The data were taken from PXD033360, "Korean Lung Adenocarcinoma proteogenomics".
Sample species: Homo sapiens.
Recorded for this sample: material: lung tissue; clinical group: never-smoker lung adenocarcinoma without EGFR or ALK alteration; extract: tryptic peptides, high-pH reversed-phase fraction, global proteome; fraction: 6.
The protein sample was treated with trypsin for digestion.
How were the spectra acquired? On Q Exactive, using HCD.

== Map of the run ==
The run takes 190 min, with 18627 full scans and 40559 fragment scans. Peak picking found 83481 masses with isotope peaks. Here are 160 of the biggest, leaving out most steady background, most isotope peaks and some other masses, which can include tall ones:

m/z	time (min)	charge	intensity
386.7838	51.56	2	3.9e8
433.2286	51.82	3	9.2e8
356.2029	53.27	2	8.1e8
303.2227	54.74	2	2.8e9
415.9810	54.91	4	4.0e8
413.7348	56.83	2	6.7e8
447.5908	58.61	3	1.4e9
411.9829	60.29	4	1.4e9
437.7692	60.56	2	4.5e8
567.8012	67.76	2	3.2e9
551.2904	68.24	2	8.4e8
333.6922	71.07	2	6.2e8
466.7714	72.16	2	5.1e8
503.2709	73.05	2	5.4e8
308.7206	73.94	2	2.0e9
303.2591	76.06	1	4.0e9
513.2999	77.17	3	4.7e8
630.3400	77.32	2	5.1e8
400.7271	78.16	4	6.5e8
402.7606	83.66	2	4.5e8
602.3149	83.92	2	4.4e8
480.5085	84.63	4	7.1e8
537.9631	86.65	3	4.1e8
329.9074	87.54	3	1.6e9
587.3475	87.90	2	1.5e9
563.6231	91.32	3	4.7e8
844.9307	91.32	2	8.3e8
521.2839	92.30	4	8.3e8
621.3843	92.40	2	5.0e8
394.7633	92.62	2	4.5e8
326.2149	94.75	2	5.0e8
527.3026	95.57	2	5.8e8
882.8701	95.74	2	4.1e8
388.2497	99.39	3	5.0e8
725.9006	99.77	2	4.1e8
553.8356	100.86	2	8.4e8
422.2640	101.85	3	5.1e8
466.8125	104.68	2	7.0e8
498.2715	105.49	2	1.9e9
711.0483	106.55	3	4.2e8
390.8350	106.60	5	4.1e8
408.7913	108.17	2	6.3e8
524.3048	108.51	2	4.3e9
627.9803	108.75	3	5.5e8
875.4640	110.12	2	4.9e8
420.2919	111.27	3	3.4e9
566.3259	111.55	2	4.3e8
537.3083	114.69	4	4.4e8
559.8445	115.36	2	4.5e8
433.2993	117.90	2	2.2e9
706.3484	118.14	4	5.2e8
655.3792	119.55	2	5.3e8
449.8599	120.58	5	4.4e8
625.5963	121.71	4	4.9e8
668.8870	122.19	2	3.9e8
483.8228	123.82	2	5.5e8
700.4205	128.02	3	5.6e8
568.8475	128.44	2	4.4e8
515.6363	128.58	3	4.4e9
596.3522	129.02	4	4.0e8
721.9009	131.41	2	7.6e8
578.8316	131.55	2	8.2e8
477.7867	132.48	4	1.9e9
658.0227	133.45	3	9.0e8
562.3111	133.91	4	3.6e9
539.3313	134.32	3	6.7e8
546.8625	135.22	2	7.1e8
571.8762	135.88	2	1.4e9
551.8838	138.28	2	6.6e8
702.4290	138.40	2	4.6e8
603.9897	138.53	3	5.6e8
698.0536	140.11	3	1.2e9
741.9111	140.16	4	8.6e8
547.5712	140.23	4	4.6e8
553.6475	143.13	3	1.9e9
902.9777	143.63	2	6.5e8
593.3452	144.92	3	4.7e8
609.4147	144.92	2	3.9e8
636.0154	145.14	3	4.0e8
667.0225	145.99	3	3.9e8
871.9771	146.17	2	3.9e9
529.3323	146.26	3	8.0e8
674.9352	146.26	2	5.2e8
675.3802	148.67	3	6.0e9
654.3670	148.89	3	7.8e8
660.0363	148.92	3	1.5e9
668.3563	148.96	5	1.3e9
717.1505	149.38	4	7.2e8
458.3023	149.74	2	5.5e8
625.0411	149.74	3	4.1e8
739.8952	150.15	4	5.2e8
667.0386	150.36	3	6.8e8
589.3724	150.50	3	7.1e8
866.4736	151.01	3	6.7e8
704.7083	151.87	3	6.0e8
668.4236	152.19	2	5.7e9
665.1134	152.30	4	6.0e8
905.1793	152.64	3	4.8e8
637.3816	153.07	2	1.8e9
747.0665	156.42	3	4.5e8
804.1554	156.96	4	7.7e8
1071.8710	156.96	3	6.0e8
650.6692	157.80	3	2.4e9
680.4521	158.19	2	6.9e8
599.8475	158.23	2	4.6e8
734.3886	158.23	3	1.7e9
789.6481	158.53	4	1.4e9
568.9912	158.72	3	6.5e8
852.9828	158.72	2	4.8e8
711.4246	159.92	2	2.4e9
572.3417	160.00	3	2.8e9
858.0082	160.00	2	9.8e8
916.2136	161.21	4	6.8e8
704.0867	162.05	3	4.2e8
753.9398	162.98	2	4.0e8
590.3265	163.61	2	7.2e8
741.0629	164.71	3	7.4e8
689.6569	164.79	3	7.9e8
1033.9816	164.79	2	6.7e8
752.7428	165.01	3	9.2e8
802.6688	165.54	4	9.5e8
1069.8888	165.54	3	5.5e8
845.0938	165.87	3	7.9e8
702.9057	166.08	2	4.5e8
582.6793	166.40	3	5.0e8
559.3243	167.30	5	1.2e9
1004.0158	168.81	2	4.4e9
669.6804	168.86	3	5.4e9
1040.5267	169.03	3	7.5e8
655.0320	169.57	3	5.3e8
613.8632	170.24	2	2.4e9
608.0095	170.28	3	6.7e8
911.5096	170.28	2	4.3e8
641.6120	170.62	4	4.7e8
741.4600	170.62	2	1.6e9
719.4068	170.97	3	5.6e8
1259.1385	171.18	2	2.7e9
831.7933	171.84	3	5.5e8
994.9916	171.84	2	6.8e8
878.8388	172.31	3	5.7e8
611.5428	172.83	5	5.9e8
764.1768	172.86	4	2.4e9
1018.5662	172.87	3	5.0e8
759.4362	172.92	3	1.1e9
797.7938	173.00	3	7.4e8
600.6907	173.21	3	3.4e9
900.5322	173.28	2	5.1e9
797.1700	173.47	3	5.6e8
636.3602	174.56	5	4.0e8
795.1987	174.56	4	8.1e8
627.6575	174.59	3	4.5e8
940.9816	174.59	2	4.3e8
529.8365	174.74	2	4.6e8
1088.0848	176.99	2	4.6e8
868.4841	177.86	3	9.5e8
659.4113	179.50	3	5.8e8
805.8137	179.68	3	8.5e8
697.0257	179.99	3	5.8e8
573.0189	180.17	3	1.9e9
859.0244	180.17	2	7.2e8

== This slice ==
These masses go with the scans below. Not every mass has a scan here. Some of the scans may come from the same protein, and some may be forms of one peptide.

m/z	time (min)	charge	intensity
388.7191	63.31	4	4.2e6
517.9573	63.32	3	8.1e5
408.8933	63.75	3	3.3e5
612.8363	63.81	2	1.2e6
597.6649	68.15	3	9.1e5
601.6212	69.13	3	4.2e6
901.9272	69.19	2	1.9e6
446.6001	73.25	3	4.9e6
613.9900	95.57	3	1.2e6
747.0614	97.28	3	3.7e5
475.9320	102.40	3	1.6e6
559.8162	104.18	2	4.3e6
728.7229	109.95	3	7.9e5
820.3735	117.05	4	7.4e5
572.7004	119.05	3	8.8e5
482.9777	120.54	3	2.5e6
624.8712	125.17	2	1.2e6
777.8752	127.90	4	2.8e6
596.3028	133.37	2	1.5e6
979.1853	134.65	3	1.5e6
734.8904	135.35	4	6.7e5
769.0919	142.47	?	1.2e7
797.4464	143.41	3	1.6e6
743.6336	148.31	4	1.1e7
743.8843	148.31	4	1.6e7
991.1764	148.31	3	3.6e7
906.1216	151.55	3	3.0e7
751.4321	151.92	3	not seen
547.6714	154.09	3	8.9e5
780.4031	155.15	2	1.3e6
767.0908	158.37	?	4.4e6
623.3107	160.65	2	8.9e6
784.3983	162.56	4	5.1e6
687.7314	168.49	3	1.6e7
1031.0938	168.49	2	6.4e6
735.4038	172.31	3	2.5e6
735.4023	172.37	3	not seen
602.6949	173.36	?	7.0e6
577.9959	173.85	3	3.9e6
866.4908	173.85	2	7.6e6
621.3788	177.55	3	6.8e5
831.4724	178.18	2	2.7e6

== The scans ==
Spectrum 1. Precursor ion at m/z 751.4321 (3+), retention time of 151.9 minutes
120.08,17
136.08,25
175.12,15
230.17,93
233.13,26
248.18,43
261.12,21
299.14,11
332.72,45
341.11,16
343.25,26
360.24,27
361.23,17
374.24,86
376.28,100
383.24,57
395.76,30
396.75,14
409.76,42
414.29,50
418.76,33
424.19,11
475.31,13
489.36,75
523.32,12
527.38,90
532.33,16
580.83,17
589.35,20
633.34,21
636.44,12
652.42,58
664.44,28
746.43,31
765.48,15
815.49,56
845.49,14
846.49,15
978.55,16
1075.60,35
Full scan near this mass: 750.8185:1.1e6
Peak identities: 376.28 = y1+ +K[TMT6plex], 489.36 = y2+ +L, 652.42 = y3+ +Y, 815.49 = y4+ +Y, 978.55 = y5+ +Y, 1075.60 = y6+ +P, 343.25 = b1+ +[TMT6plex]-I, 414.29 = b2+ +A, 527.38 = b3+ +L, 664.44 = b4+ +H, 332.72 = b4++, 765.48 = b5+ +T, 383.24 = b5++, 418.76 = b6++ +A, 475.31 = b7++ +L, 532.33 = b8++ +N, 589.35 = b9++ +N, 374.24 = b5-H2O++, 409.76 = b6-H2O++, 523.32 = b8-H2O++, 580.83 = b9-NH3++, 636.44 = a4+, 233.13 = int PY-CO, 261.12 = int PY, 424.19 = int PYY, 136.08 = immonium Y, 230.17 = whole tag
Possible sequences:
  [TMT6plex]-IALHTALNNPYYYLK[TMT6plex] - firm
From: Origin recognition complex subunit 3 (ORC3, Q9UBD5)

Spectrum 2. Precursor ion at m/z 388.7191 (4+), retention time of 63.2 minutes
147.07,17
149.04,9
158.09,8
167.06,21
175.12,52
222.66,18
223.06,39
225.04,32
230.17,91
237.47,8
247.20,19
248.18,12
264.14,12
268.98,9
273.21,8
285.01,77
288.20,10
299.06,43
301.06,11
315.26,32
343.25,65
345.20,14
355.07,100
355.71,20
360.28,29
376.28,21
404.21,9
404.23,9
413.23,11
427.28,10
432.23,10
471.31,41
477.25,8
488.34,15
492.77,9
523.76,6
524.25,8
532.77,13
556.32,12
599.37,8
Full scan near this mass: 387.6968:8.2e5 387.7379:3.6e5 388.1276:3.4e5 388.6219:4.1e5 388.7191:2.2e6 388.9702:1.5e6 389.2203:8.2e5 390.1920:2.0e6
Peak identities: 175.12 = y1+ +R, 222.66 = y3++ +LR, 355.71 = y5++ +HE, 237.47 = y5+++, 477.25 = y7++ +EN, 343.25 = b1+ +[TMT6plex]-L, 471.31 = b2+ +Q, 599.37 = b3+ +Q, 158.09 = y1-NH3+, 427.28 = y3-NH3+, 556.32 = y4-NH3+, 404.21 = y6-NH3++, 532.77 = y8-NH3++, 315.26 = a1+, 230.17 = whole tag
Possible sequences:
  [TMT6plex]-LQQENHELRR - firm
From: BICD family-like cargo adapter 2 (BICDL2, A1A5D9)

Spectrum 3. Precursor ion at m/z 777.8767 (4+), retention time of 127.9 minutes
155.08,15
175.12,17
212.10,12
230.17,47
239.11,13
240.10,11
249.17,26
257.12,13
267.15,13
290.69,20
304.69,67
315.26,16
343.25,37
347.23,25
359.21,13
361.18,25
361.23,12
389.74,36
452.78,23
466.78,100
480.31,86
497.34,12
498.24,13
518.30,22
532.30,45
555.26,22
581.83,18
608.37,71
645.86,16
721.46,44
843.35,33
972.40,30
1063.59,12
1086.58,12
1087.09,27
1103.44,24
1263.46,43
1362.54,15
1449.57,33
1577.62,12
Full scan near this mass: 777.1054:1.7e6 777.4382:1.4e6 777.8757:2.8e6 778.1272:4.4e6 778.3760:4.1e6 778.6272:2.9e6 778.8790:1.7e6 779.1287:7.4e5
Peak identities: 175.12 = y1+ +R, 361.18 = y3+ +GE, 498.24 = y4+ +H, 555.26 = y5+ +G, 843.35 = y7+ +C[Carbamidomethyl]Q, 972.40 = y8+ +E, 1103.44 = y9+ +M, 1263.46 = y10+ +C[Carbamidomethyl], 1362.54 = y11+ +V, 1449.57 = y12+ +S, 1577.62 = y13+ +Q, 343.25 = b1+ +[TMT6plex]-I, 480.31 = b2+ +H, 608.37 = b3+ +Q, 304.69 = b3++, 721.46 = b4+ +I, 361.23 = b4++, 389.74 = b5++ +G, 466.78 = b7++ +PG, 1063.59 = b8+ +M, 532.30 = b8++, 581.83 = b9++ +V, 645.86 = b10++ +Q, 315.26 = a1+, 155.08 = int GP, 212.10 = int GPG, 257.12 = int QQ, 230.17 = whole tag
Possible sequences:
  [TMT6plex]-IHQIGPGMVQQIQSVC[Carbamidomethyl]MEC[Carbamidomethyl]QGHGER - firm
From: DnaJ homolog subfamily A member 1 (DNAJA1, P31689)

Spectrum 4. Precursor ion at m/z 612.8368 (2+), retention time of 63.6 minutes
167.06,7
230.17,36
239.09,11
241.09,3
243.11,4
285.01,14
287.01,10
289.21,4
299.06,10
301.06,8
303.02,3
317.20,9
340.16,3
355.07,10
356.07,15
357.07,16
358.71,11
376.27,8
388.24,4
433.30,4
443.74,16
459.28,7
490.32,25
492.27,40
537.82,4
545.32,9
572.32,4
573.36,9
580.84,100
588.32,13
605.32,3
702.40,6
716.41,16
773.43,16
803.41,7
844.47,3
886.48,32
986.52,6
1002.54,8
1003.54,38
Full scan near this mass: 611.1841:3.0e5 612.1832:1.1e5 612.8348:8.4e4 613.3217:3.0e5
Peak identities: 376.27 = y1+ +K[TMT6plex], 490.32 = y2+ +N, 317.20 = b1+ +[TMT6plex]-S, 388.24 = b2+ +A, 459.28 = b3+ +A, 588.32 = b4+ +E, 573.36 = y3-CH4SO+, 702.40 = y4-CH4SO+, 773.43 = y5-CH4SO+, 844.47 = y6-CH4SO+, 289.21 = a1+, 580.84 = prec-CH4SO++, 230.17 = whole tag
Possible sequences:
  [TMT6plex]-SAAEM[Oxidation]NK[TMT6plex] - good
From: Breast carcinoma-amplified sequence 1 (BCAS1, O75363)

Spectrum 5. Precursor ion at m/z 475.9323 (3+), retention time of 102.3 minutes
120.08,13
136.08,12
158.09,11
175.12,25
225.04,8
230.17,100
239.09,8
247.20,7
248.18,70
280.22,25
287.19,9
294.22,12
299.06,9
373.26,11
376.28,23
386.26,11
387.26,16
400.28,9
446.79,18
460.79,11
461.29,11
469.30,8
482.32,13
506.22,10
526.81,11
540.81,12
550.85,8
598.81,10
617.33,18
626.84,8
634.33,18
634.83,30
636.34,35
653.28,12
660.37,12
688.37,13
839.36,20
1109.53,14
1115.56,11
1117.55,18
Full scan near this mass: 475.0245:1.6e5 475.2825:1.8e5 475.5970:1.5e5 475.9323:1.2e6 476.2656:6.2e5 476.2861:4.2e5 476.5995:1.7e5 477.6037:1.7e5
Peak identities: 175.12 = y1+ +R, 506.22 = y4+ +C[Carbamidomethyl]NG, 653.28 = y5+ +F, 839.36 = y6+ +W, 294.22 = b1++ +[TMT6plex]-K[TMT6plex], 387.26 = b2++ +W, 460.79 = b3++ +F, 540.81 = b4++ +C[Carbamidomethyl], 158.09 = y1-NH3+, 617.33 = b6-H2O++, 120.08 = immonium F, 230.17 = whole tag, 461.29 = b3++ 13C
Possible sequences:
  [TMT6plex]-K[TMT6plex]WFC[Carbamidomethyl]NGR - firm
From: Regulator of nonsense transcripts 1 (UPF1, Q92900)

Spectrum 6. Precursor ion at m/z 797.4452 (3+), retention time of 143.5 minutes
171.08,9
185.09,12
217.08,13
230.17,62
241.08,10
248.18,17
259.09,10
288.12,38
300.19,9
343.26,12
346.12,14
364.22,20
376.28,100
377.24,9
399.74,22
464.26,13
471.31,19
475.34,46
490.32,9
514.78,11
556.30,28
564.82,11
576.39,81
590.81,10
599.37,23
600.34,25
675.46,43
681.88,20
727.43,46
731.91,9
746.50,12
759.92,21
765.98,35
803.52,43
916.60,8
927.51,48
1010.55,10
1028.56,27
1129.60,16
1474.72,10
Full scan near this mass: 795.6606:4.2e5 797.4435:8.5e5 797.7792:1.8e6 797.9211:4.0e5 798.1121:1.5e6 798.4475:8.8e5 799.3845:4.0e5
Peak identities: 376.28 = y1+ +K[TMT6plex], 475.34 = y2+ +V, 576.39 = y3+ +T, 675.46 = y4+ +V, 746.50 = y5+ +A, 803.52 = y6+ +G, 916.60 = y7+ +L, 343.26 = b1+ +[TMT6plex]-I, 471.31 = b2+ +Q, 599.37 = b3+ +Q, 727.43 = b4+ +Q, 927.51 = b6+ +AE, 1028.56 = b7+ +T, 1129.60 = b8+ +T, 1474.72 = b11+ +SEE, 1010.55 = b7-H2O+, 217.08 = int SE, 241.08 = int EE-H2O, 259.09 = int EE, 300.19 = int VTV, 346.12 = int SEE, 230.17 = whole tag
Possible sequences:
  [TMT6plex]-IQQQAETTSEELGAVTVK[TMT6plex] - firm
From: Protein unc-13 homolog D (UNC13D, Q70J99)

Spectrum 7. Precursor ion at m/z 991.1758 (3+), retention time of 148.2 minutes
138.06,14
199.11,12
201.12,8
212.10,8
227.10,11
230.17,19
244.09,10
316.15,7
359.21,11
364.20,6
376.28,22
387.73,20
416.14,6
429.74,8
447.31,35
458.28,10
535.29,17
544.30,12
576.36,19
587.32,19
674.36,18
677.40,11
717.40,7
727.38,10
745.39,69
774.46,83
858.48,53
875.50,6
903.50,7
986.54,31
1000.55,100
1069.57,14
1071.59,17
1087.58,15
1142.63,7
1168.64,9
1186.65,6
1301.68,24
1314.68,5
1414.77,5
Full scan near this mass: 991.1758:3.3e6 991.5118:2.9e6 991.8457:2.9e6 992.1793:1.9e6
Peak identities: 376.28 = y1+ +K[TMT6plex], 447.31 = y2+ +A, 576.36 = y3+ +E, 677.40 = y4+ +T, 774.46 = y5+ +P, 387.73 = y5++, 903.50 = y6+ +E, 1000.55 = y7+ +P, 1071.59 = y8+ +A, 1142.63 = y9+ +A, 1314.68 = y11+ +GD, 359.21 = b1+ +[TMT6plex]-E, 458.28 = b2+ +V, 587.32 = b3+ +E, 674.36 = b4+ +S, 745.39 = b5+ +A, 858.48 = b6+ +L, 986.54 = b7+ +Q, 1087.58 = b8+ +T, 1186.65 = b9+ +V, 1301.68 = b10+ +D, 1414.77 = b11+ +L, 727.38 = b5-H2O+, 1069.57 = b8-H2O+, 1168.64 = b9-H2O+, 717.40 = a5+, 199.11 = int PT, 201.12 = int TV, 227.10 = int PE, 244.09 = int NE, 316.15 = int VES, 416.14 = int NEGD, 230.17 = whole tag
Possible sequences:
  [TMT6plex]-EVESALQTVDLNEGDAAPEPTEAK[TMT6plex] - firm
From: Breast carcinoma-amplified sequence 1 (BCAS1, O75363)

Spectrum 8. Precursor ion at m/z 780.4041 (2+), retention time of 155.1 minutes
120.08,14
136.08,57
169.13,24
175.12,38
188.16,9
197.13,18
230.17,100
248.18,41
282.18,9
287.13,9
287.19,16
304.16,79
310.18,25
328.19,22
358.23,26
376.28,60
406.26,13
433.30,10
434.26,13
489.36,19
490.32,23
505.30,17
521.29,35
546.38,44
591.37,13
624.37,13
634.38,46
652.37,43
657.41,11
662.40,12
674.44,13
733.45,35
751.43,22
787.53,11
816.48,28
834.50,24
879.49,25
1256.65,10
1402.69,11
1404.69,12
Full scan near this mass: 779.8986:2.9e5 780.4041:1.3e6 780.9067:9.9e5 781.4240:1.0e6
Peak identities: 175.12 = y1+ +R, 304.16 = y2+ +E, 287.19 = b1+ +[TMT6plex]-G, 434.26 = b2+ +F, 505.30 = b3+ +A, 652.37 = b4+ +F, 751.43 = b5+ +V, 879.49 = b6+ +Q, 1256.65 = b9+ +YVN[Deamidated], 287.13 = y2-NH3+, 406.26 = a2+, 624.37 = a4+, 120.08 = immonium F, 136.08 = immonium Y, 230.17 = whole tag
Possible sequences:
  [TMT6plex]-GFAFVQYVN[Deamidated]ER - firm
From: Heterogeneous nuclear ribonucleoproteins C1/C2 (HNRNPC, P07910)

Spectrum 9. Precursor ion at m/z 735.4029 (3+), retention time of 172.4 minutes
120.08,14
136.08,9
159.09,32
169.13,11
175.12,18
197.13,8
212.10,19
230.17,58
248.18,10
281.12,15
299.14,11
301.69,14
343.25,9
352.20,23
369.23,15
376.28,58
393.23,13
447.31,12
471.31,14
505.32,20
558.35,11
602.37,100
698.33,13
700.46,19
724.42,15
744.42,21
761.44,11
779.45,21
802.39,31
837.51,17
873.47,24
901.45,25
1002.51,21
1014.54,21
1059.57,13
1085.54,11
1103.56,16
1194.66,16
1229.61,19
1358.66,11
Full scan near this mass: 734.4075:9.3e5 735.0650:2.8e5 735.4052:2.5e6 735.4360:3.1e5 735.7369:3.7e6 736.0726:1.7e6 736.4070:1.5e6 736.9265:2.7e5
Peak identities: 376.28 = y1+ +K[TMT6plex], 505.32 = y2+ +E, 602.37 = y3+ +P, 301.69 = y3++, 343.25 = b1+ +[TMT6plex]-L, 471.31 = b2+ +Q, 558.35 = b3+ +S, 744.42 = b4+ +W, 873.47 = b5+ +E, 1002.51 = b6+ +E, 1103.56 = b7+ +T, 1085.54 = b7-H2O+, 1358.66 = b9-H2O+, 159.09 = immonium W, 230.17 = whole tag
Possible sequences:
  [TMT6plex]-LQSWEETWSLIPEK[TMT6plex] - firm
From: Pleckstrin homology domain-containing family H member 3 (PLEKHH3, Q7Z736)

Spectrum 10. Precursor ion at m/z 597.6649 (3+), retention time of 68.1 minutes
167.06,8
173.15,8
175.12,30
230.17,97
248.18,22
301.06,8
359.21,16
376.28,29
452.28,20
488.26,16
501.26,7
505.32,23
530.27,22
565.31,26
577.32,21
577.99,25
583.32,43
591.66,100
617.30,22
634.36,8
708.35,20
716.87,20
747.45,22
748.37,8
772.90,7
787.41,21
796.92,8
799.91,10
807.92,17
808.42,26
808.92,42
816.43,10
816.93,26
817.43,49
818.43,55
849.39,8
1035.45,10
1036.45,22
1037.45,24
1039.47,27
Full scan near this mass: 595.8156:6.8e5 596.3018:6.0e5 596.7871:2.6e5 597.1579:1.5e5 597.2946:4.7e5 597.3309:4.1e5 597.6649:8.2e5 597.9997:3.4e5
Peak identities: 376.28 = y1+ +K[TMT6plex], 505.32 = y2+ +E, 634.36 = y3+ +E, 747.45 = y4+ +L, 452.28 = y5++ +R, 359.21 = b1+ +[TMT6plex]-E, 488.26 = b2+ +E, 617.30 = b3+ +E, 591.66 = prec-NH3+++, 230.17 = whole tag
Possible sequences:
  [TMT6plex]-EEENRRLEEK[TMT6plex] via the M+1 peak - firm
From: Drebrin-like protein (DBNL, Q9UJU6)

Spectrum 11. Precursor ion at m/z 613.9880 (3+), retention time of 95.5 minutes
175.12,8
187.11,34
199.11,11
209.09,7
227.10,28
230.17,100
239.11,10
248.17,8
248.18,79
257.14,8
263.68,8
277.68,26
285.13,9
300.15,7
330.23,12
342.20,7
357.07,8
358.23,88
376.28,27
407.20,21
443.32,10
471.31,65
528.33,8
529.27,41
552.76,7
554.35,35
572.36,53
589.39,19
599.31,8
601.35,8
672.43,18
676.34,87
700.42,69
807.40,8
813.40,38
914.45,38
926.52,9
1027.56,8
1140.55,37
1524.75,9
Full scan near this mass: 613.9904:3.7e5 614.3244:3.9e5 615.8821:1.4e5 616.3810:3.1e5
Peak identities: 187.11 = y2+ +PA, 529.27 = y5+ +GRE, 676.34 = y6+ +F, 813.40 = y7+ +H, 407.20 = y7++, 914.45 = y8+ +T, 1140.55 = y10+ +PE, 358.23 = b1+ +[TMT6plex]-Q, 471.31 = b2+ +L, 572.36 = b3+ +T, 700.42 = b4+ +Q, 926.52 = b6+ +PE, 1027.56 = b7+ +T, 554.35 = b3-H2O+, 330.23 = a1+, 443.32 = a2+, 672.43 = a4+, 199.11 = int PE-CO, 209.09 = int PE-H2O, 227.10 = int PE, 239.11 = int TH, 257.14 = int HF-CO, 285.13 = int HF, 230.17 = whole tag
Possible sequences:
  [TMT6plex]-QLTQPETHFGREPA - firm
From: Drebrin-like protein (DBNL, Q9UJU6)

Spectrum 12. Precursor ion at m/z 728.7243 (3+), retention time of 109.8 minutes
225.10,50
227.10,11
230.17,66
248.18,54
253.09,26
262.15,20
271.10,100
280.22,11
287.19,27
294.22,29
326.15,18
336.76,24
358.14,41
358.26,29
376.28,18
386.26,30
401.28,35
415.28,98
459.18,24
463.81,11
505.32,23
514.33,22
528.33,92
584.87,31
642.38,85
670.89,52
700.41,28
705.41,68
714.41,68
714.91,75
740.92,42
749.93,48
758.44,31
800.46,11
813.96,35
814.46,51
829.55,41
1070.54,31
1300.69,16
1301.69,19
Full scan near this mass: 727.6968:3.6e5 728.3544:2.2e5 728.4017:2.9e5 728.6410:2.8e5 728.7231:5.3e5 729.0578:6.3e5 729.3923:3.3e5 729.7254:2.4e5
Peak identities: 271.10 = y2+ +HD, 358.14 = y3+ +S, 459.18 = y4+ +T, 294.22 = b1++ +[TMT6plex]-K[TMT6plex], 829.55 = b3+ +IE, 415.28 = b3++, 463.81 = b4++ +P, 528.33 = b5++ +E, 584.87 = b6++ +L, 642.38 = b7++ +D, 670.89 = b8++ +G, 714.41 = b9++ +S, 749.93 = b10++ +A, 813.96 = b11++ +Q, 253.09 = y2-H2O+, 705.41 = b9-H2O++, 740.92 = b10-H2O++, 225.10 = int SH, 227.10 = int EP, 326.15 = int TSH, 230.17 = whole tag, 714.91 = b9++ 13C, 814.46 = b11++ 13C
Possible sequences:
  [TMT6plex]-K[TMT6plex]IEPELDGSAQVTSHD - firm
From: Glucose-6-phosphate isomerase (GPI, P06744)

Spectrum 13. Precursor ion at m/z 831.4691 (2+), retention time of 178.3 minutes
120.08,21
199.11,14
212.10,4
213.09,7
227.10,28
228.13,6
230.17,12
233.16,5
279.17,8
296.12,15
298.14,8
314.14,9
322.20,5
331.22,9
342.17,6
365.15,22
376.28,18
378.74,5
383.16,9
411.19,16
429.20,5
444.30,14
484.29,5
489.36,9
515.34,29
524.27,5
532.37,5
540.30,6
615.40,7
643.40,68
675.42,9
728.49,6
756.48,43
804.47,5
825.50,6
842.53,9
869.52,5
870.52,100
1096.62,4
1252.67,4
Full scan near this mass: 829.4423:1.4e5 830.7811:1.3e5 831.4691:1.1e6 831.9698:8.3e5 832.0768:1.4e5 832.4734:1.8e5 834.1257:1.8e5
Peak identities: 279.17 = y2+ +FI, 331.22 = b1+ +[TMT6plex]-T, 444.30 = b2+ +L, 515.34 = b3+ +A, 643.40 = b4+ +Q, 756.48 = b5+ +L, 870.52 = b6+ +N, 1096.62 = b8+ +PE, 1252.67 = b10-H2O+, 615.40 = a4+, 728.49 = a5+, 842.53 = a6+, 199.11 = int PE-CO, 212.10 = int NP, 227.10 = int PE, 228.13 = int LN, 296.12 = int PES-H2O, 314.14 = int PES, 120.08 = immonium F, 230.17 = whole tag
Possible sequences:
  [TMT6plex]-TLAQLNPESSLFI - firm
From: Glucose-6-phosphate isomerase (GPI, P06744)

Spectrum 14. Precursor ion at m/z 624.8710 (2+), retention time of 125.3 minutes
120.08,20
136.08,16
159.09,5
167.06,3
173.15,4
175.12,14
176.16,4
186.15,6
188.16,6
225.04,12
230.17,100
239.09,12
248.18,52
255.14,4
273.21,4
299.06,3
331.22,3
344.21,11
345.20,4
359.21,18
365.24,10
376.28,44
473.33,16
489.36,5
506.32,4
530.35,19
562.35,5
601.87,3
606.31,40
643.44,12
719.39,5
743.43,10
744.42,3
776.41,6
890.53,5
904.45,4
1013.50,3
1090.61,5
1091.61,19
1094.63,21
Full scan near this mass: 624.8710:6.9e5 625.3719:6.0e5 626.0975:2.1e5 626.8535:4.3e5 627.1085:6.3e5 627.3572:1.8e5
Peak identities: 376.28 = y1+ +K[TMT6plex], 473.33 = y2+ +P, 530.35 = y3+ +G, 643.44 = y4+ +I, 344.21 = b1+ +[TMT6plex]-N, 606.31 = b3+ +FD, 719.39 = b4+ +I, 776.41 = b5+ +G, 120.08 = immonium F, 230.17 = whole tag
Possible sequences:
  [TMT6plex]-NFDIGPK[TMT6plex] - good
From: Collagen alpha-1(XXI) chain (COL21A1, Q96P44)

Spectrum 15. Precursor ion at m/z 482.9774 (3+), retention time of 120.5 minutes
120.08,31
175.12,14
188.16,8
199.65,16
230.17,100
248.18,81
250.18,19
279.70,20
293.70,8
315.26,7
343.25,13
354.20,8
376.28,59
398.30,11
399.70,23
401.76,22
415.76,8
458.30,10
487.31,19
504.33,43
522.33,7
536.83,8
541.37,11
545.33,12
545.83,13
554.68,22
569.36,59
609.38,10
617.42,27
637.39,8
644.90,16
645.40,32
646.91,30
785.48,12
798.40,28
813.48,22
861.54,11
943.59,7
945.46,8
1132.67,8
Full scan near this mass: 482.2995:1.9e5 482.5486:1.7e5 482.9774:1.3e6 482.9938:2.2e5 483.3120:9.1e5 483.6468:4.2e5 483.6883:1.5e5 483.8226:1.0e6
Peak identities: 376.28 = y1+ +K[TMT6plex], 504.33 = y2+ +Q, 617.42 = y3+ +L, 861.54 = y5+ +PF, 343.25 = b1+ +[TMT6plex]-L, 250.18 = b2++ +R, 293.70 = b3++ +S, 415.76 = b5++ +PF, 943.59 = b6+ +L, 487.31 = y2-NH3+, 569.36 = b3-NH3+, 813.48 = b5-NH3+, 315.26 = a1+, 120.08 = immonium F, 230.17 = whole tag
Possible sequences:
  [TMT6plex]-LRSPFLQK[TMT6plex] - firm
From: Drebrin-like protein (DBNL, Q9UJU6)

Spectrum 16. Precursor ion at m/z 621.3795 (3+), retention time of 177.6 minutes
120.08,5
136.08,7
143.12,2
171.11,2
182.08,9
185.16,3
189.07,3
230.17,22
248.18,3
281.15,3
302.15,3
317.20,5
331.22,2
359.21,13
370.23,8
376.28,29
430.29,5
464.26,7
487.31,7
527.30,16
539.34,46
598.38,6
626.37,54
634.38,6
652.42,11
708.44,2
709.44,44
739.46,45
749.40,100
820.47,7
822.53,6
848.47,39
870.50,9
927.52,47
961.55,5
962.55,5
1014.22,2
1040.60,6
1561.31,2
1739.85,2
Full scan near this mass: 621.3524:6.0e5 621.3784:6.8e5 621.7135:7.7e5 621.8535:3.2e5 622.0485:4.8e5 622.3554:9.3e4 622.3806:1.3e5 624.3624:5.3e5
Peak identities: 376.28 = y1+ +K[TMT6plex], 539.34 = y2+ +Y, 652.42 = y3+ +I, 709.44 = y4+ +G, 822.53 = y5+ +L, 359.21 = b1+ +[TMT6plex]-E, 527.30 = b3+ +PA, 626.37 = b4+ +V, 739.46 = b5+ +L, 870.50 = b6+ +M, 927.52 = b7+ +G, 1040.60 = b8+ +I, 331.22 = a1+, 598.38 = a4+, 143.12 = int AV-CO, 171.11 = int AV, 189.07 = int MG, 302.15 = int LMG, 136.08 = immonium Y, 230.17 = whole tag
Possible sequences:
  [TMT6plex]-EPAVLMGILGIYK[TMT6plex] - firm
From: SCY1-like protein 2 (SCYL2, Q6P3W7)

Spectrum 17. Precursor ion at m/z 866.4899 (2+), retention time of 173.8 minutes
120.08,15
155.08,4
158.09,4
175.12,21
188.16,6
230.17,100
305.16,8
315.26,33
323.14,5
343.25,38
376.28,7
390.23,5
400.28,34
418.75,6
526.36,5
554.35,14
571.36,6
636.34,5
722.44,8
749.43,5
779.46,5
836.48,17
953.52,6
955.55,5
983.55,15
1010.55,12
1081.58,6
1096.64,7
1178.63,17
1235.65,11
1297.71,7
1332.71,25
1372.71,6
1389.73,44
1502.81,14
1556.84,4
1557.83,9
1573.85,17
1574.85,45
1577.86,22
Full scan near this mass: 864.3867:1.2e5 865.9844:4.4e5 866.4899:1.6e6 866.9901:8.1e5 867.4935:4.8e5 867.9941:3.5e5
Peak identities: 175.12 = y1+ +R, 636.34 = y5+, 749.43 = y6+ +L, 953.52 = y8+ +GF, 1010.55 = y9+ +G, 1081.58 = y10+ +A, 1178.63 = y11+ +P, 1235.65 = y12+ +G, 1332.71 = y13+ +P, 1389.73 = y14+ +G, 343.25 = b1+ +[TMT6plex]-L, 400.28 = b2+ +G, 554.35 = b4+ +PG, 722.44 = b6+ +PA, 779.46 = b7+ +G, 836.48 = b8+ +G, 983.55 = b9+ +F, 1096.64 = b10+ +L, 1297.71 = b12+ +SN, 158.09 = y1-NH3+, 305.16 = y2-NH3+, 1372.71 = y14-NH3+, 315.26 = a1+, 526.36 = a4+, 955.55 = a9+, 155.08 = int GP, 120.08 = immonium F, 230.17 = whole tag
Possible sequences:
  [TMT6plex]-LGPGPAGGFLSNLFR - firm
From: BICD family-like cargo adapter 2 (BICDL2, A1A5D9)

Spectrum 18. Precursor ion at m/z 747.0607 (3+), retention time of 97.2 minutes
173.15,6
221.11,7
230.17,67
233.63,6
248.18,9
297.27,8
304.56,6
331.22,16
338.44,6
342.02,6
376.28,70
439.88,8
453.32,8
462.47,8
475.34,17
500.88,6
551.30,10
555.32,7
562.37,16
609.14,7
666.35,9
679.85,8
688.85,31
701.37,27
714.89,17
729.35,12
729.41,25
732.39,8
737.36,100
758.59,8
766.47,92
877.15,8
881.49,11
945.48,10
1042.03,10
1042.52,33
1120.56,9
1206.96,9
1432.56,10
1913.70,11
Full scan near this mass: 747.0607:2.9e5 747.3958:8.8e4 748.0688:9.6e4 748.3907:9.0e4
Peak identities: no ion series assigned
Possible sequences: none found

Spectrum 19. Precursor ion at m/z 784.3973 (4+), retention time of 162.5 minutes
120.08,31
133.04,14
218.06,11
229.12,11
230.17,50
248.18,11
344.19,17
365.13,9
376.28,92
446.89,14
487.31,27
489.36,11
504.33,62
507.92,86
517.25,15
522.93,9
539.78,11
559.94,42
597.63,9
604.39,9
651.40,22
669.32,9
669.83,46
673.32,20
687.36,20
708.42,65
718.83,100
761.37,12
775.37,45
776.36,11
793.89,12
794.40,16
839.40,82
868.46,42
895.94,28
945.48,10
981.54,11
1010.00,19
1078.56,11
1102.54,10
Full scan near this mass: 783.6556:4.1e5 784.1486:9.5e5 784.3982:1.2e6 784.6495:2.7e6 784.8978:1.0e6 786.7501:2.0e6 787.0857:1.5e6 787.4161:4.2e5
Peak identities: 376.28 = y1+ +K[TMT6plex], 504.33 = y2+ +Q, 651.40 = y3+ +F, 708.42 = y4+ +G, 868.46 = y5+ +C[Carbamidomethyl], 981.54 = y6+ +L, 687.36 = b4+, 344.19 = b4++, 1078.56 = b7+ +LFM, 539.78 = b7++, 487.31 = y2-NH3+, 365.13 = int C[Carbamidomethyl]GF, 120.08 = immonium F, 133.04 = immonium C(cam), 230.17 = whole tag
Possible sequences:
  [TMT6plex]-RGEDLFMC[Carbamidomethyl]M[Oxidation]DIQLVEALC[Carbamidomethyl]GFQK[TMT6plex] - good
From: DnaJ homolog subfamily A member 1 (DNAJA1, P31689)

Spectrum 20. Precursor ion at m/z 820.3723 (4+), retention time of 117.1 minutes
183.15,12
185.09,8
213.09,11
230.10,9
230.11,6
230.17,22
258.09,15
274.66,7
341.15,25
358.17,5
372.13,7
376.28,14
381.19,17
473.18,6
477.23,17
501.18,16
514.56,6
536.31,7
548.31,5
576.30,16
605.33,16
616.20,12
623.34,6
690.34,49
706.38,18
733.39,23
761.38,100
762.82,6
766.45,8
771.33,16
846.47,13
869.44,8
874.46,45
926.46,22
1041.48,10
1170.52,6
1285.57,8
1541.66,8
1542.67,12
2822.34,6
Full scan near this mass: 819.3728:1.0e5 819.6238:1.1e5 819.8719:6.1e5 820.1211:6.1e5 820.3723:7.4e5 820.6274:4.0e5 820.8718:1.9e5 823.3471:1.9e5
Peak identities: 376.28 = y1+ +K[TMT6plex], 536.31 = y2+ +C[Carbamidomethyl], 623.34 = y3+ +S, 477.23 = b2+ +[TMT6plex]-SC[Carbamidomethyl], 576.30 = b3+ +V, 690.34 = b4+ +N, 761.38 = b5+ +A, 874.46 = b6+ +I, 605.33 = y3-H2O+, 706.38 = y4-CH4SO+, 869.44 = y5-CH4SO+, 926.46 = y6-CH4SO+, 1041.48 = y7-CH4SO+, 1541.66 = y11-CH4SO+, 548.31 = a3+, 733.39 = a5+, 846.47 = a6+, 185.09 = int SP, 213.09 = int PD, 230.10 = int PC[Carbamidomethyl]-CO, 258.09 = int PC[Carbamidomethyl], 341.15 = int PDQ, 372.13 = int PC[Carbamidomethyl]N, 473.18 = int QC[Carbamidomethyl]SP, 501.18 = int PDQC[Carbamidomethyl], 616.20 = int PC[Carbamidomethyl]NED, 230.17 = whole tag, 1542.67 = y11-CH4SO+ 13C
Possible sequences:
  [TMT6plex]-SC[Carbamidomethyl]VNAIPDQC[Carbamidomethyl]SPLPC[Carbamidomethyl]NEDGYM[Oxidation]SC[Carbamidomethyl]K[TMT6plex] via the M+2 peak - fair
  [TMT6plex]-SC[Carbamidomethyl]VNAIP[Oxidation]DQC[Carbamidomethyl]SPLPC[Carbamidomethyl]NEDGYMSC[Carbamidomethyl]K[TMT6plex] via the M+2 peak - speculative
  [TMT6plex]-SC[Carbamidomethyl]VNAIPDQC[Carbamidomethyl]SP[Oxidation]LPC[Carbamidomethyl]NEDGYMSC[Carbamidomethyl]K[TMT6plex] via the M+2 peak - speculative
  [TMT6plex]-SC[Carbamidomethyl]VNAIPDQC[Carbamidomethyl]SPLP[Oxidation]C[Carbamidomethyl]NEDGYMSC[Carbamidomethyl]K[TMT6plex] via the M+2 peak - speculative
From: Vitamin K-dependent protein S (PROS1, P07225)

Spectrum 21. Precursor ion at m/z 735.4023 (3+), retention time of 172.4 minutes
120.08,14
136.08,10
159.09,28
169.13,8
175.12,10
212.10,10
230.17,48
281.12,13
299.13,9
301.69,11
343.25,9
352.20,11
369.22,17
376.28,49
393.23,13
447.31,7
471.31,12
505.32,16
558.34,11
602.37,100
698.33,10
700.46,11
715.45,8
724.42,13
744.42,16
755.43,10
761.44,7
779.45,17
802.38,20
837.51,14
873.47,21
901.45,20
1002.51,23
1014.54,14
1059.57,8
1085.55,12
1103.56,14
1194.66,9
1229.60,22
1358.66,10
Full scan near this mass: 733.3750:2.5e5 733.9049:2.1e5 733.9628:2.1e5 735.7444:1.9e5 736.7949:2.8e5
Same precursor as scan 9 and at about the same time. Shared peaks include that scan's b4+, b5+, b6+, b7+, y1+, y2+, y3+ and y3++.
Peak identities: 376.28 = y1+ +K[TMT6plex], 505.32 = y2+ +E, 602.37 = y3+ +P, 301.69 = y3++, 715.45 = y4+ +I, 343.25 = b1+ +[TMT6plex]-L, 471.31 = b2+ +Q, 558.34 = b3+ +S, 744.42 = b4+ +W, 873.47 = b5+ +E, 1002.51 = b6+ +E, 1103.56 = b7+ +T, 1085.55 = b7-H2O+, 1358.66 = b9-H2O+, 159.09 = immonium W, 230.17 = whole tag
Possible sequences:
  [TMT6plex]-LQSWEETWSLIPEK[TMT6plex] - firm
From: Pleckstrin homology domain-containing family H member 3 (PLEKHH3, Q7Z736)

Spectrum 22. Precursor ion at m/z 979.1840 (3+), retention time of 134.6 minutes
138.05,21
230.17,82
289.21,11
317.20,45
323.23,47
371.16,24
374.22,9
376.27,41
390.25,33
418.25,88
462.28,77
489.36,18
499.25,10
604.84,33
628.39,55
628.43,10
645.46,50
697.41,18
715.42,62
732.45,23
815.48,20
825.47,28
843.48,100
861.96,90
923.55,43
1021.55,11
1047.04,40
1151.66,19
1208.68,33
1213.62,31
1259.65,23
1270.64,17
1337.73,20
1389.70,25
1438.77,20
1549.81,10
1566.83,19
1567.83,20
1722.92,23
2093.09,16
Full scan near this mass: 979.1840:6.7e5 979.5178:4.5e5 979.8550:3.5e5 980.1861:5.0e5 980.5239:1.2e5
Peak identities: 376.27 = y1+ +K[TMT6plex], 489.36 = y2+ +L, 645.46 = y3+ +R, 323.23 = y3++, 923.55 = y5+ +YD, 462.28 = y5++, 1151.66 = y7+ +LD, 1208.68 = y8+ +G, 604.84 = y8++, 1337.73 = y9+ +E, 1438.77 = y10+ +T, 1566.83 = y11+ +Q, 1722.92 = y13+ +GV, 861.96 = y13++, 2093.09 = y17+, 1047.04 = y17++, 1259.65 = y21++, 317.20 = b1+ +[TMT6plex]-S, 418.25 = b2+ +T, 628.39 = b4+ +PL, 715.42 = b5+ +S, 843.48 = b6+ +Q, 1213.62 = b10+, 1270.64 = b11+ +G, 628.43 = y3-NH3+, 1021.55 = y6-NH3+, 1549.81 = y11-NH3+, 697.41 = b5-H2O+, 825.47 = b6-H2O+, 289.21 = a1+, 390.25 = a2+, 815.48 = a6+, 371.16 = int PSAN[Deamidated], 230.17 = whole tag, 1567.83 = y11+ 13C
Possible sequences:
  [TMT6plex]-STPLSQPSAN[Deamidated]GVQTEGLDYDRLK[TMT6plex] - firm
From: Protein enabled homolog (ENAH, Q8N8S7)

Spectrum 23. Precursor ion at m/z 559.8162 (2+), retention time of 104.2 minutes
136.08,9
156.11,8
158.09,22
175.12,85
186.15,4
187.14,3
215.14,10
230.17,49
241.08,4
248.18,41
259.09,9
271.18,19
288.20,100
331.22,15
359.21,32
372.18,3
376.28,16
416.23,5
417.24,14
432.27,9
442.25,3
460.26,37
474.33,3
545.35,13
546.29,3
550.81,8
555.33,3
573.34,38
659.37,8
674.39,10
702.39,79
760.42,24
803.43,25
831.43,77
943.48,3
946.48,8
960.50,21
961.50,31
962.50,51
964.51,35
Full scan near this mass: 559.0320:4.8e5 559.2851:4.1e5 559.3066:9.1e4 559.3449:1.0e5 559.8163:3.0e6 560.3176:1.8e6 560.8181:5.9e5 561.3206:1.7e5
Peak identities: 175.12 = y1+ +R, 288.20 = y2+ +L, 417.24 = y3+ +E, 546.29 = y4+ +E, 659.37 = y5+ +I, 760.42 = y6+ +T, 359.21 = b1+ +[TMT6plex]-E, 460.26 = b2+ +T, 573.34 = b3+ +I, 702.39 = b4+ +E, 831.43 = b5+ +E, 158.09 = y1-NH3+, 271.18 = y2-NH3+, 442.25 = b2-H2O+, 555.33 = b3-H2O+, 331.22 = a1+, 432.27 = a2+, 545.35 = a3+, 674.39 = a4+, 803.43 = a5+, 550.81 = prec-H2O++, 187.14 = int TI-CO, 215.14 = int TI, 241.08 = int EE-H2O, 259.09 = int EE, 372.18 = int IEE, 230.17 = whole tag
Possible sequences:
  [TMT6plex]-ETIEELR - firm
From: Protein Hook homolog 3 (HOOK3, Q86VS8)

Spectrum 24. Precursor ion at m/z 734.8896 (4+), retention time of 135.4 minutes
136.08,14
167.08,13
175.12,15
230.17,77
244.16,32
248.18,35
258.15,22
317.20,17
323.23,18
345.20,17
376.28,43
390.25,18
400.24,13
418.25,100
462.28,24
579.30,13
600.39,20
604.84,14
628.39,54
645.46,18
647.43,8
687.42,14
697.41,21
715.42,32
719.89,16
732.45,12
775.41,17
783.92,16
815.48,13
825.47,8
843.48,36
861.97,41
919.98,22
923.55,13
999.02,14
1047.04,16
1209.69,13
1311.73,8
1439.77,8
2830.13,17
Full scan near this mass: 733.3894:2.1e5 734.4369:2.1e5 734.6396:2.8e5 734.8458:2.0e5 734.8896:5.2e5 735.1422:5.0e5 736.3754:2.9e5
Peak identities: 376.28 = y1+ +K[TMT6plex], 645.46 = y3+ +RL, 323.23 = y3++, 923.55 = y5+ +YD, 462.28 = y5++, 604.84 = y8++ +GLD, 719.89 = y10++ +TE, 783.92 = y11++ +Q, 861.97 = y13++ +GV, 1047.04 = y17++, 317.20 = b1+ +[TMT6plex]-S, 418.25 = b2+ +T, 628.39 = b4+ +PL, 715.42 = b5+ +S, 843.48 = b6+ +Q, 775.41 = y11-NH3++, 400.24 = b2-H2O+, 697.41 = b5-H2O+, 825.47 = b6-H2O+, 390.25 = a2+, 600.39 = a4+, 687.42 = a5+, 815.48 = a6+, 136.08 = immonium Y, 230.17 = whole tag
Possible sequences:
  [TMT6plex]-STPLSQPSAN[Deamidated]GVQTEGLDYDRLK[TMT6plex] via the M+1 peak - good
From: Protein enabled homolog (ENAH, Q8N8S7)

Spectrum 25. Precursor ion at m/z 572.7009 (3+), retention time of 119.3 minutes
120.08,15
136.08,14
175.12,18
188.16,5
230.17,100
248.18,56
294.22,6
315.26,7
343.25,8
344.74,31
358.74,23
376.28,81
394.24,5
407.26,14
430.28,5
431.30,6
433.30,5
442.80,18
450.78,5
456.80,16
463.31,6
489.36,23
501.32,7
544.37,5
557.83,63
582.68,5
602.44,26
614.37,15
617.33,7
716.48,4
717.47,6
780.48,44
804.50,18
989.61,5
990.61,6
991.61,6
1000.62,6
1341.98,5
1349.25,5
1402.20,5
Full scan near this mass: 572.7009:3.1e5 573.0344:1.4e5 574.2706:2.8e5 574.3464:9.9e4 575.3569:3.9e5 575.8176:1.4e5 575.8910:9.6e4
Peak identities: 376.28 = y1+ +K[TMT6plex], 489.36 = y2+ +L, 602.44 = y3+ +I, 717.47 = y4+ +D, 804.50 = y5+ +S, 1000.62 = y7+ +PV, 294.22 = b1++ +[TMT6plex]-K[TMT6plex], 716.48 = b2+ +E, 358.74 = b2++, 407.26 = b3++ +P, 456.80 = b4++ +V, 557.83 = b6++ +SD, 614.37 = b7++ +I, 394.24 = y5-NH3++, 230.17 = whole tag
Possible sequences:
  [TMT6plex]-K[TMT6plex]EPVSDILK[TMT6plex] - firm
From: Ectonucleotide pyrophosphatase/phosphodiesterase family member 1 (ENPP1, P22413)

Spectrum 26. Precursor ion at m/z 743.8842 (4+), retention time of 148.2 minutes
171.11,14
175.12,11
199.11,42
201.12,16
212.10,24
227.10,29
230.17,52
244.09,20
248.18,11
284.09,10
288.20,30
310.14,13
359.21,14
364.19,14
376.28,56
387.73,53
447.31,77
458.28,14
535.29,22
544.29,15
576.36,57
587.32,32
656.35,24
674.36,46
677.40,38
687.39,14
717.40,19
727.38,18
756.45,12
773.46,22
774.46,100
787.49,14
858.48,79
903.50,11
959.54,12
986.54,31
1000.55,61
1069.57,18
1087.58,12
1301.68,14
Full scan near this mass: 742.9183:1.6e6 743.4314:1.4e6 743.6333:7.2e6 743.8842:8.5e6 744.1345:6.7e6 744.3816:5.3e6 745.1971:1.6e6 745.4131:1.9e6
Peak identities: 376.28 = y1+ +K[TMT6plex], 447.31 = y2+ +A, 576.36 = y3+ +E, 677.40 = y4+ +T, 774.46 = y5+ +P, 387.73 = y5++, 903.50 = y6+ +E, 1000.55 = y7+ +P, 359.21 = b1+ +[TMT6plex]-E, 458.28 = b2+ +V, 587.32 = b3+ +E, 674.36 = b4+ +S, 858.48 = b6+ +AL, 986.54 = b7+ +Q, 1087.58 = b8+ +T, 1301.68 = b10+ +VD, 756.45 = y5-H2O+, 656.35 = b4-H2O+, 727.38 = b5-H2O+, 1069.57 = b8-H2O+, 171.11 = int PT-CO, 199.11 = int PT, 201.12 = int TV, 227.10 = int PE, 244.09 = int NE, 230.17 = whole tag
Possible sequences:
  [TMT6plex]-EVESALQTVDLNEGDAAPEPTEAK[TMT6plex] via the M+1 peak - firm
From: Breast carcinoma-amplified sequence 1 (BCAS1, O75363)

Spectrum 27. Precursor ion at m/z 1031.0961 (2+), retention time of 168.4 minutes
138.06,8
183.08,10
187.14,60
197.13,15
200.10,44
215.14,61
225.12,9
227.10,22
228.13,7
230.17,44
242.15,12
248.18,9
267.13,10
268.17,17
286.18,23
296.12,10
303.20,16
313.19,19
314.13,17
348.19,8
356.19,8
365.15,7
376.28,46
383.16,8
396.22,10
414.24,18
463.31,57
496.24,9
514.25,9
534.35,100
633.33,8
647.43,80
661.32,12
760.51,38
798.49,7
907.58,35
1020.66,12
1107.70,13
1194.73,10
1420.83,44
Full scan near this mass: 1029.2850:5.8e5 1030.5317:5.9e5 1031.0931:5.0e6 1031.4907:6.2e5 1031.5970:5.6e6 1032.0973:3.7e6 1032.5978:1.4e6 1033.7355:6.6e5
Peak identities: 376.28 = y1+ +K[TMT6plex], 463.31 = y2+ +S, 534.35 = y3+ +A, 647.43 = y4+ +I, 760.51 = y5+ +I, 907.58 = y6+ +F, 1020.66 = y7+ +L, 1107.70 = y8+ +S, 1194.73 = y9+ +S, 1420.83 = y11+ +PE, 215.14 = b2+ +TL, 286.18 = b3+ +A, 414.24 = b4+ +Q, 197.13 = b2-H2O+, 268.17 = b3-H2O+, 396.22 = b4-H2O+, 187.14 = a2+, 200.10 = int AQ, 227.10 = int PE, 228.13 = int LN, 242.15 = int QL, 296.12 = int PES-H2O, 313.19 = int LAQ, 314.13 = int PES, 348.19 = int SLF, 356.19 = int QLN, 514.25 = int PESSL, 661.32 = int PESSLF, 230.17 = whole tag
Possible sequences:
  TLAQLNPESSLFIIASK[TMT6plex] - firm
From: Glucose-6-phosphate isomerase (GPI, P06744)

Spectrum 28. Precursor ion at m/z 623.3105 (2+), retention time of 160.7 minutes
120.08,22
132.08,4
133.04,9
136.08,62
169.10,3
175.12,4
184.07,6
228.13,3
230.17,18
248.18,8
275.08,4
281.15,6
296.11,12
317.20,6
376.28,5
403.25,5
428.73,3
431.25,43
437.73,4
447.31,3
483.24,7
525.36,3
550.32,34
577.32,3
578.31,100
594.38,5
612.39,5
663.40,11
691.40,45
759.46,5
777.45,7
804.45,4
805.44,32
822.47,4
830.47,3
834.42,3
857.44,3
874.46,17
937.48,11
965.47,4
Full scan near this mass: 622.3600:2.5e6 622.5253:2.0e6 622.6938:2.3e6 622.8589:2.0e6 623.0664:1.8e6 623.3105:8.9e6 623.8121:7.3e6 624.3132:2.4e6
Peak identities: 281.15 = y2+ +YV, 317.20 = b1+ +[TMT6plex]-S, 431.25 = b2+ +N, 578.31 = b3+ +F, 691.40 = b4+ +L, 805.44 = b5+ +N, 965.47 = b6+ +C[Carbamidomethyl], 403.25 = a2+, 550.32 = a3+, 663.40 = a4+, 777.45 = a5+, 937.48 = a6+, 228.13 = int LN, 275.08 = int NC[Carbamidomethyl], 120.08 = immonium F, 133.04 = immonium C(cam), 136.08 = immonium Y, 230.17 = whole tag
Possible sequences:
  [TMT6plex]-SNFLNC[Carbamidomethyl]YV - firm
From: Beta-2-microglobulin (B2M, P61769)

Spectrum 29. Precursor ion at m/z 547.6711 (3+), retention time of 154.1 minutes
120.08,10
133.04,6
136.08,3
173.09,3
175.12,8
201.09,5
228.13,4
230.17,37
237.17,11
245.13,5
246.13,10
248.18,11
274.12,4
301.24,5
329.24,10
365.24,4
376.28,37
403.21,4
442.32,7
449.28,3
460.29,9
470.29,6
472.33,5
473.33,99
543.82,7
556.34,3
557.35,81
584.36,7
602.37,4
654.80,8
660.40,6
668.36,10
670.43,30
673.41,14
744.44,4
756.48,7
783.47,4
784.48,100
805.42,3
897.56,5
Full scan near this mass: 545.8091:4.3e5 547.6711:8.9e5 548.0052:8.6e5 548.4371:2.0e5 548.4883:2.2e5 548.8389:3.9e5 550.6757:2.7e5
Peak identities: 376.28 = y1+ +K[TMT6plex], 473.33 = y2+ +P, 237.17 = y2++, 602.37 = y3+ +E, 673.41 = y4+ +A, 744.44 = y5+ +A, 329.24 = b1+ +[TMT6plex]-V, 442.32 = b2+ +L, 557.35 = b3+ +D, 670.43 = b4+ +I, 784.48 = b5+ +N, 897.56 = b6+ +L, 584.36 = y3-H2O+, 301.24 = a1+, 756.48 = a5+, 173.09 = int AE-CO, 201.09 = int AE, 228.13 = int IN, 230.17 = whole tag
Possible sequences:
  [TMT6plex]-VLDINLAAEPK[TMT6plex] - firm
From: Heterogeneous nuclear ribonucleoproteins C1/C2 (HNRNPC, P07910)

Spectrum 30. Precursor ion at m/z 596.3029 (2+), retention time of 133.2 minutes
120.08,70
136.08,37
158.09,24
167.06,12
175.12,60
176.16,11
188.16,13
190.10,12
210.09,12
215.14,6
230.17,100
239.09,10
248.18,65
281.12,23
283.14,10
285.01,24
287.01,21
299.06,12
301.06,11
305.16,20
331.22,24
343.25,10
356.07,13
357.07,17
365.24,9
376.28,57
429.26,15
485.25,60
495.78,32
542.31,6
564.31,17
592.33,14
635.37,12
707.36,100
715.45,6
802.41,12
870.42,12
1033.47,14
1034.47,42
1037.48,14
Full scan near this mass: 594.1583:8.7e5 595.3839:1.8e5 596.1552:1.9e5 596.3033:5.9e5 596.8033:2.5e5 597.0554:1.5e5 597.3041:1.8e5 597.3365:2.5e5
Peak identities: 175.12 = y1+ +R, 485.25 = y3+ +YF, 331.22 = b1+ +[TMT6plex]-T, 592.33 = b3+ +FN, 707.36 = b4+ +D, 870.42 = b5+ +Y, 158.09 = y1-NH3+, 305.16 = y2-NH3+, 120.08 = immonium F, 136.08 = immonium Y, 230.17 = whole tag
Possible sequences:
  [TMT6plex]-TFNDYFR - firm
From: Alpha-mannosidase 2 (MAN2A1, Q16706)

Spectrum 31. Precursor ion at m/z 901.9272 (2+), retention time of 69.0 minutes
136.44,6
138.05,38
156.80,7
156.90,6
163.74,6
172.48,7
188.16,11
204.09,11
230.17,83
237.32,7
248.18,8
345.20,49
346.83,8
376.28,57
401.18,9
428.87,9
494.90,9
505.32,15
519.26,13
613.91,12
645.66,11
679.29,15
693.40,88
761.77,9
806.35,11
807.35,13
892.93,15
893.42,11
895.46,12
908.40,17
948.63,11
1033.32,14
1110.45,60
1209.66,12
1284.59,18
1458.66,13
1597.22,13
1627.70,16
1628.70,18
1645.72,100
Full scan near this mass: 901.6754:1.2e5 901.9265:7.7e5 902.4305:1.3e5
Peak identities: 376.28 = y1+ +K[TMT6plex], 505.32 = y2+ +E, 693.40 = y4+ +ST, 895.46 = y6+ +SD, 1284.59 = y9+ +C[Carbamidomethyl]QT, 1458.66 = y11+ +SS, 345.20 = b1+ +[TMT6plex]-D, 519.26 = b3+ +SS, 679.29 = b4+ +C[Carbamidomethyl], 807.35 = b5+ +Q, 908.40 = b6+ +T, 1110.45 = b8+ +SD, 892.93 = prec-H2O++, 893.42 = prec-NH3++, 230.17 = whole tag
Possible sequences:
  [TMT6plex]-DSSC[Carbamidomethyl]QTSDSTEK[TMT6plex] - firm
From: Breast carcinoma-amplified sequence 1 (BCAS1, O75363)

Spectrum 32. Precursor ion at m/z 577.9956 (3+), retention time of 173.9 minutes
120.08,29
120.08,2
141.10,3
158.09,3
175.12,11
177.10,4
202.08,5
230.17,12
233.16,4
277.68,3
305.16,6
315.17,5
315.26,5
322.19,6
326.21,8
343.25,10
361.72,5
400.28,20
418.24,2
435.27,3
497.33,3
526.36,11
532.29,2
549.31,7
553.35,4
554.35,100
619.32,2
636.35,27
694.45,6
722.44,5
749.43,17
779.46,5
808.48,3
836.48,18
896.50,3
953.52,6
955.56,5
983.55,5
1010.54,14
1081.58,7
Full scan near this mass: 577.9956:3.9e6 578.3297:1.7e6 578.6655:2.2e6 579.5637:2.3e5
The same neutral mass as scan 17, in a different charge state and at about the same time. Recurring here: that scan's b8+, b9+, y1+, y5+, y6+, y8+, y9+ and y10+.
Peak identities: 175.12 = y1+ +R, 322.19 = y2+ +F, 435.27 = y3+ +L, 549.31 = y4+ +N, 636.35 = y5+ +S, 749.43 = y6+ +L, 896.50 = y7+ +F, 953.52 = y8+ +G, 1010.54 = y9+ +G, 1081.58 = y10+ +A, 343.25 = b1+ +[TMT6plex]-L, 400.28 = b2+ +G, 497.33 = b3+ +P, 554.35 = b4+ +G, 722.44 = b6+ +PA, 779.46 = b7+ +G, 836.48 = b8+ +G, 983.55 = b9+ +F, 158.09 = y1-NH3+, 305.16 = y2-NH3+, 418.24 = y3-NH3+, 532.29 = y4-NH3+, 619.32 = y5-NH3+, 315.26 = a1+, 526.36 = a4+, 694.45 = a6+, 808.48 = a8+, 955.56 = a9+, 202.08 = int SN, 315.17 = int LSN, 120.08 = immonium F, 230.17 = whole tag
Possible sequences:
  [TMT6plex]-LGPGPAGGFLSNLFR - firm
From: BICD family-like cargo adapter 2 (BICDL2, A1A5D9)

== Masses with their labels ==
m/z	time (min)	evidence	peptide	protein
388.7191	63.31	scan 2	[TMT6plex]-LQQENHELRR	BICDL2
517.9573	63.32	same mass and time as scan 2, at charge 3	[TMT6plex]-LQQENHELRR	BICDL2
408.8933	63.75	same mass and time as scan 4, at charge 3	[TMT6plex]-SAAEM[Oxidation]NK[TMT6plex]	BCAS1
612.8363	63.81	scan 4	[TMT6plex]-SAAEM[Oxidation]NK[TMT6plex]	BCAS1
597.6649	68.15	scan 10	[TMT6plex]-EEENRRLEEK[TMT6plex] via the M+1 peak	DBNL
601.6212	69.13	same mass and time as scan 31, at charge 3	[TMT6plex]-DSSC[Carbamidomethyl]QTSDSTEK[TMT6plex]	BCAS1
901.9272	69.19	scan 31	[TMT6plex]-DSSC[Carbamidomethyl]QTSDSTEK[TMT6plex]	BCAS1
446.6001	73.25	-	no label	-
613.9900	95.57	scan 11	[TMT6plex]-QLTQPETHFGREPA	DBNL
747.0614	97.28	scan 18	no label	-
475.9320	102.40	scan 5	[TMT6plex]-K[TMT6plex]WFC[Carbamidomethyl]NGR	UPF1
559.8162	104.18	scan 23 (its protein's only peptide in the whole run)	[TMT6plex]-ETIEELR	HOOK3 (rests on one peptide)
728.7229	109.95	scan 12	[TMT6plex]-K[TMT6plex]IEPELDGSAQVTSHD	GPI
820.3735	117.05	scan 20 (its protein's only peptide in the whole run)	[TMT6plex]-SC[Carbamidomethyl]VNAIPDQC[Carbamidomethyl]SPLPC[Carbamidomethyl]NEDGYM[Oxidation]SC[Carbamidomethyl]K[TMT6plex] via the M+2 peak (site uncertain)	PROS1 (rests on one peptide)
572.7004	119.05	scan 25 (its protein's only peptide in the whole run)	[TMT6plex]-K[TMT6plex]EPVSDILK[TMT6plex]	ENPP1 (rests on one peptide)
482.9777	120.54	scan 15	[TMT6plex]-LRSPFLQK[TMT6plex]	DBNL
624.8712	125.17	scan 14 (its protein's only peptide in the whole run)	[TMT6plex]-NFDIGPK[TMT6plex]	COL21A1 (rests on one peptide)
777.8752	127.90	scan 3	[TMT6plex]-IHQIGPGMVQQIQSVC[Carbamidomethyl]MEC[Carbamidomethyl]QGHGER	DNAJA1
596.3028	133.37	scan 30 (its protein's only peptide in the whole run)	[TMT6plex]-TFNDYFR	MAN2A1 (rests on one peptide)
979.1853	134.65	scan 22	[TMT6plex]-STPLSQPSAN[Deamidated]GVQTEGLDYDRLK[TMT6plex]	ENAH
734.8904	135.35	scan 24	[TMT6plex]-STPLSQPSAN[Deamidated]GVQTEGLDYDRLK[TMT6plex] via the M+1 peak	ENAH
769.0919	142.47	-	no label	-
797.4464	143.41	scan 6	[TMT6plex]-IQQQAETTSEELGAVTVK[TMT6plex]	UNC13D
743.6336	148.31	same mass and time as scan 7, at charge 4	[TMT6plex]-EVESALQTVDLNEGDAAPEPTEAK[TMT6plex]	BCAS1
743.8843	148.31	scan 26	[TMT6plex]-EVESALQTVDLNEGDAAPEPTEAK[TMT6plex] via the M+1 peak	BCAS1
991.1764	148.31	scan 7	[TMT6plex]-EVESALQTVDLNEGDAAPEPTEAK[TMT6plex]	BCAS1
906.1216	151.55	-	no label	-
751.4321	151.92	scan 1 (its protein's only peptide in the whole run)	[TMT6plex]-IALHTALNNPYYYLK[TMT6plex]	ORC3 (rests on one peptide)
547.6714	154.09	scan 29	[TMT6plex]-VLDINLAAEPK[TMT6plex]	HNRNPC
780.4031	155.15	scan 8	[TMT6plex]-GFAFVQYVN[Deamidated]ER	HNRNPC
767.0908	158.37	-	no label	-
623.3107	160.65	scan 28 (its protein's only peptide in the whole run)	[TMT6plex]-SNFLNC[Carbamidomethyl]YV	B2M (rests on one peptide)
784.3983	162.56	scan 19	[TMT6plex]-RGEDLFMC[Carbamidomethyl]M[Oxidation]DIQLVEALC[Carbamidomethyl]GFQK[TMT6plex]	DNAJA1
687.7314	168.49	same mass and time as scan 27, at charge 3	TLAQLNPESSLFIIASK[TMT6plex]	GPI
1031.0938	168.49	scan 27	TLAQLNPESSLFIIASK[TMT6plex]	GPI
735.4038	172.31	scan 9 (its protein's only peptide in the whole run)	[TMT6plex]-LQSWEETWSLIPEK[TMT6plex]	PLEKHH3 (rests on one peptide)
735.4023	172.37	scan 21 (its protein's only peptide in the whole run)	[TMT6plex]-LQSWEETWSLIPEK[TMT6plex]	PLEKHH3 (rests on one peptide)
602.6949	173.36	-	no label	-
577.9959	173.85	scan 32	[TMT6plex]-LGPGPAGGFLSNLFR	BICDL2
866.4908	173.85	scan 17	[TMT6plex]-LGPGPAGGFLSNLFR	BICDL2
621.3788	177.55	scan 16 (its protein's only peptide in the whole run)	[TMT6plex]-EPAVLMGILGIYK[TMT6plex]	SCYL2 (rests on one peptide)
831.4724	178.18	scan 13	[TMT6plex]-TLAQLNPESSLFI	GPI

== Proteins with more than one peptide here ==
- Scans 2, 17 and 32: 2 peptides of BICD family-like cargo adapter 2 (BICDL2, A1A5D9). These scans cover residues 96-105 and 492-506 of its 508 residues.
- Scans 3 and 19: 2 peptides of DnaJ homolog subfamily A member 1 (DNAJA1, P31689). These scans cover residues 162-186 and 254-275 of its 397 residues.
- Scans 4, 7, 26 and 31: 3 peptides of Breast carcinoma-amplified sequence 1 (BCAS1, O75363). These scans cover residues 408-431, 468-479 and 505-511 of its 584 residues.
- Scans 8 and 29: 2 peptides of Heterogeneous nuclear ribonucleoproteins C1/C2 (HNRNPC, P07910). These scans cover residues 51-61 and 79-89 of its 306 residues.
- Scans 10, 11 and 15: 3 peptides of Drebrin-like protein (DBNL, Q9UJU6). These scans cover residues 186-195 and 281-302 of its 430 residues.
- Scans 12, 13 and 27: 3 peptides of Glucose-6-phosphate isomerase (GPI, P06744). These scans cover residues 195-211 and 524-539 of its 558 residues.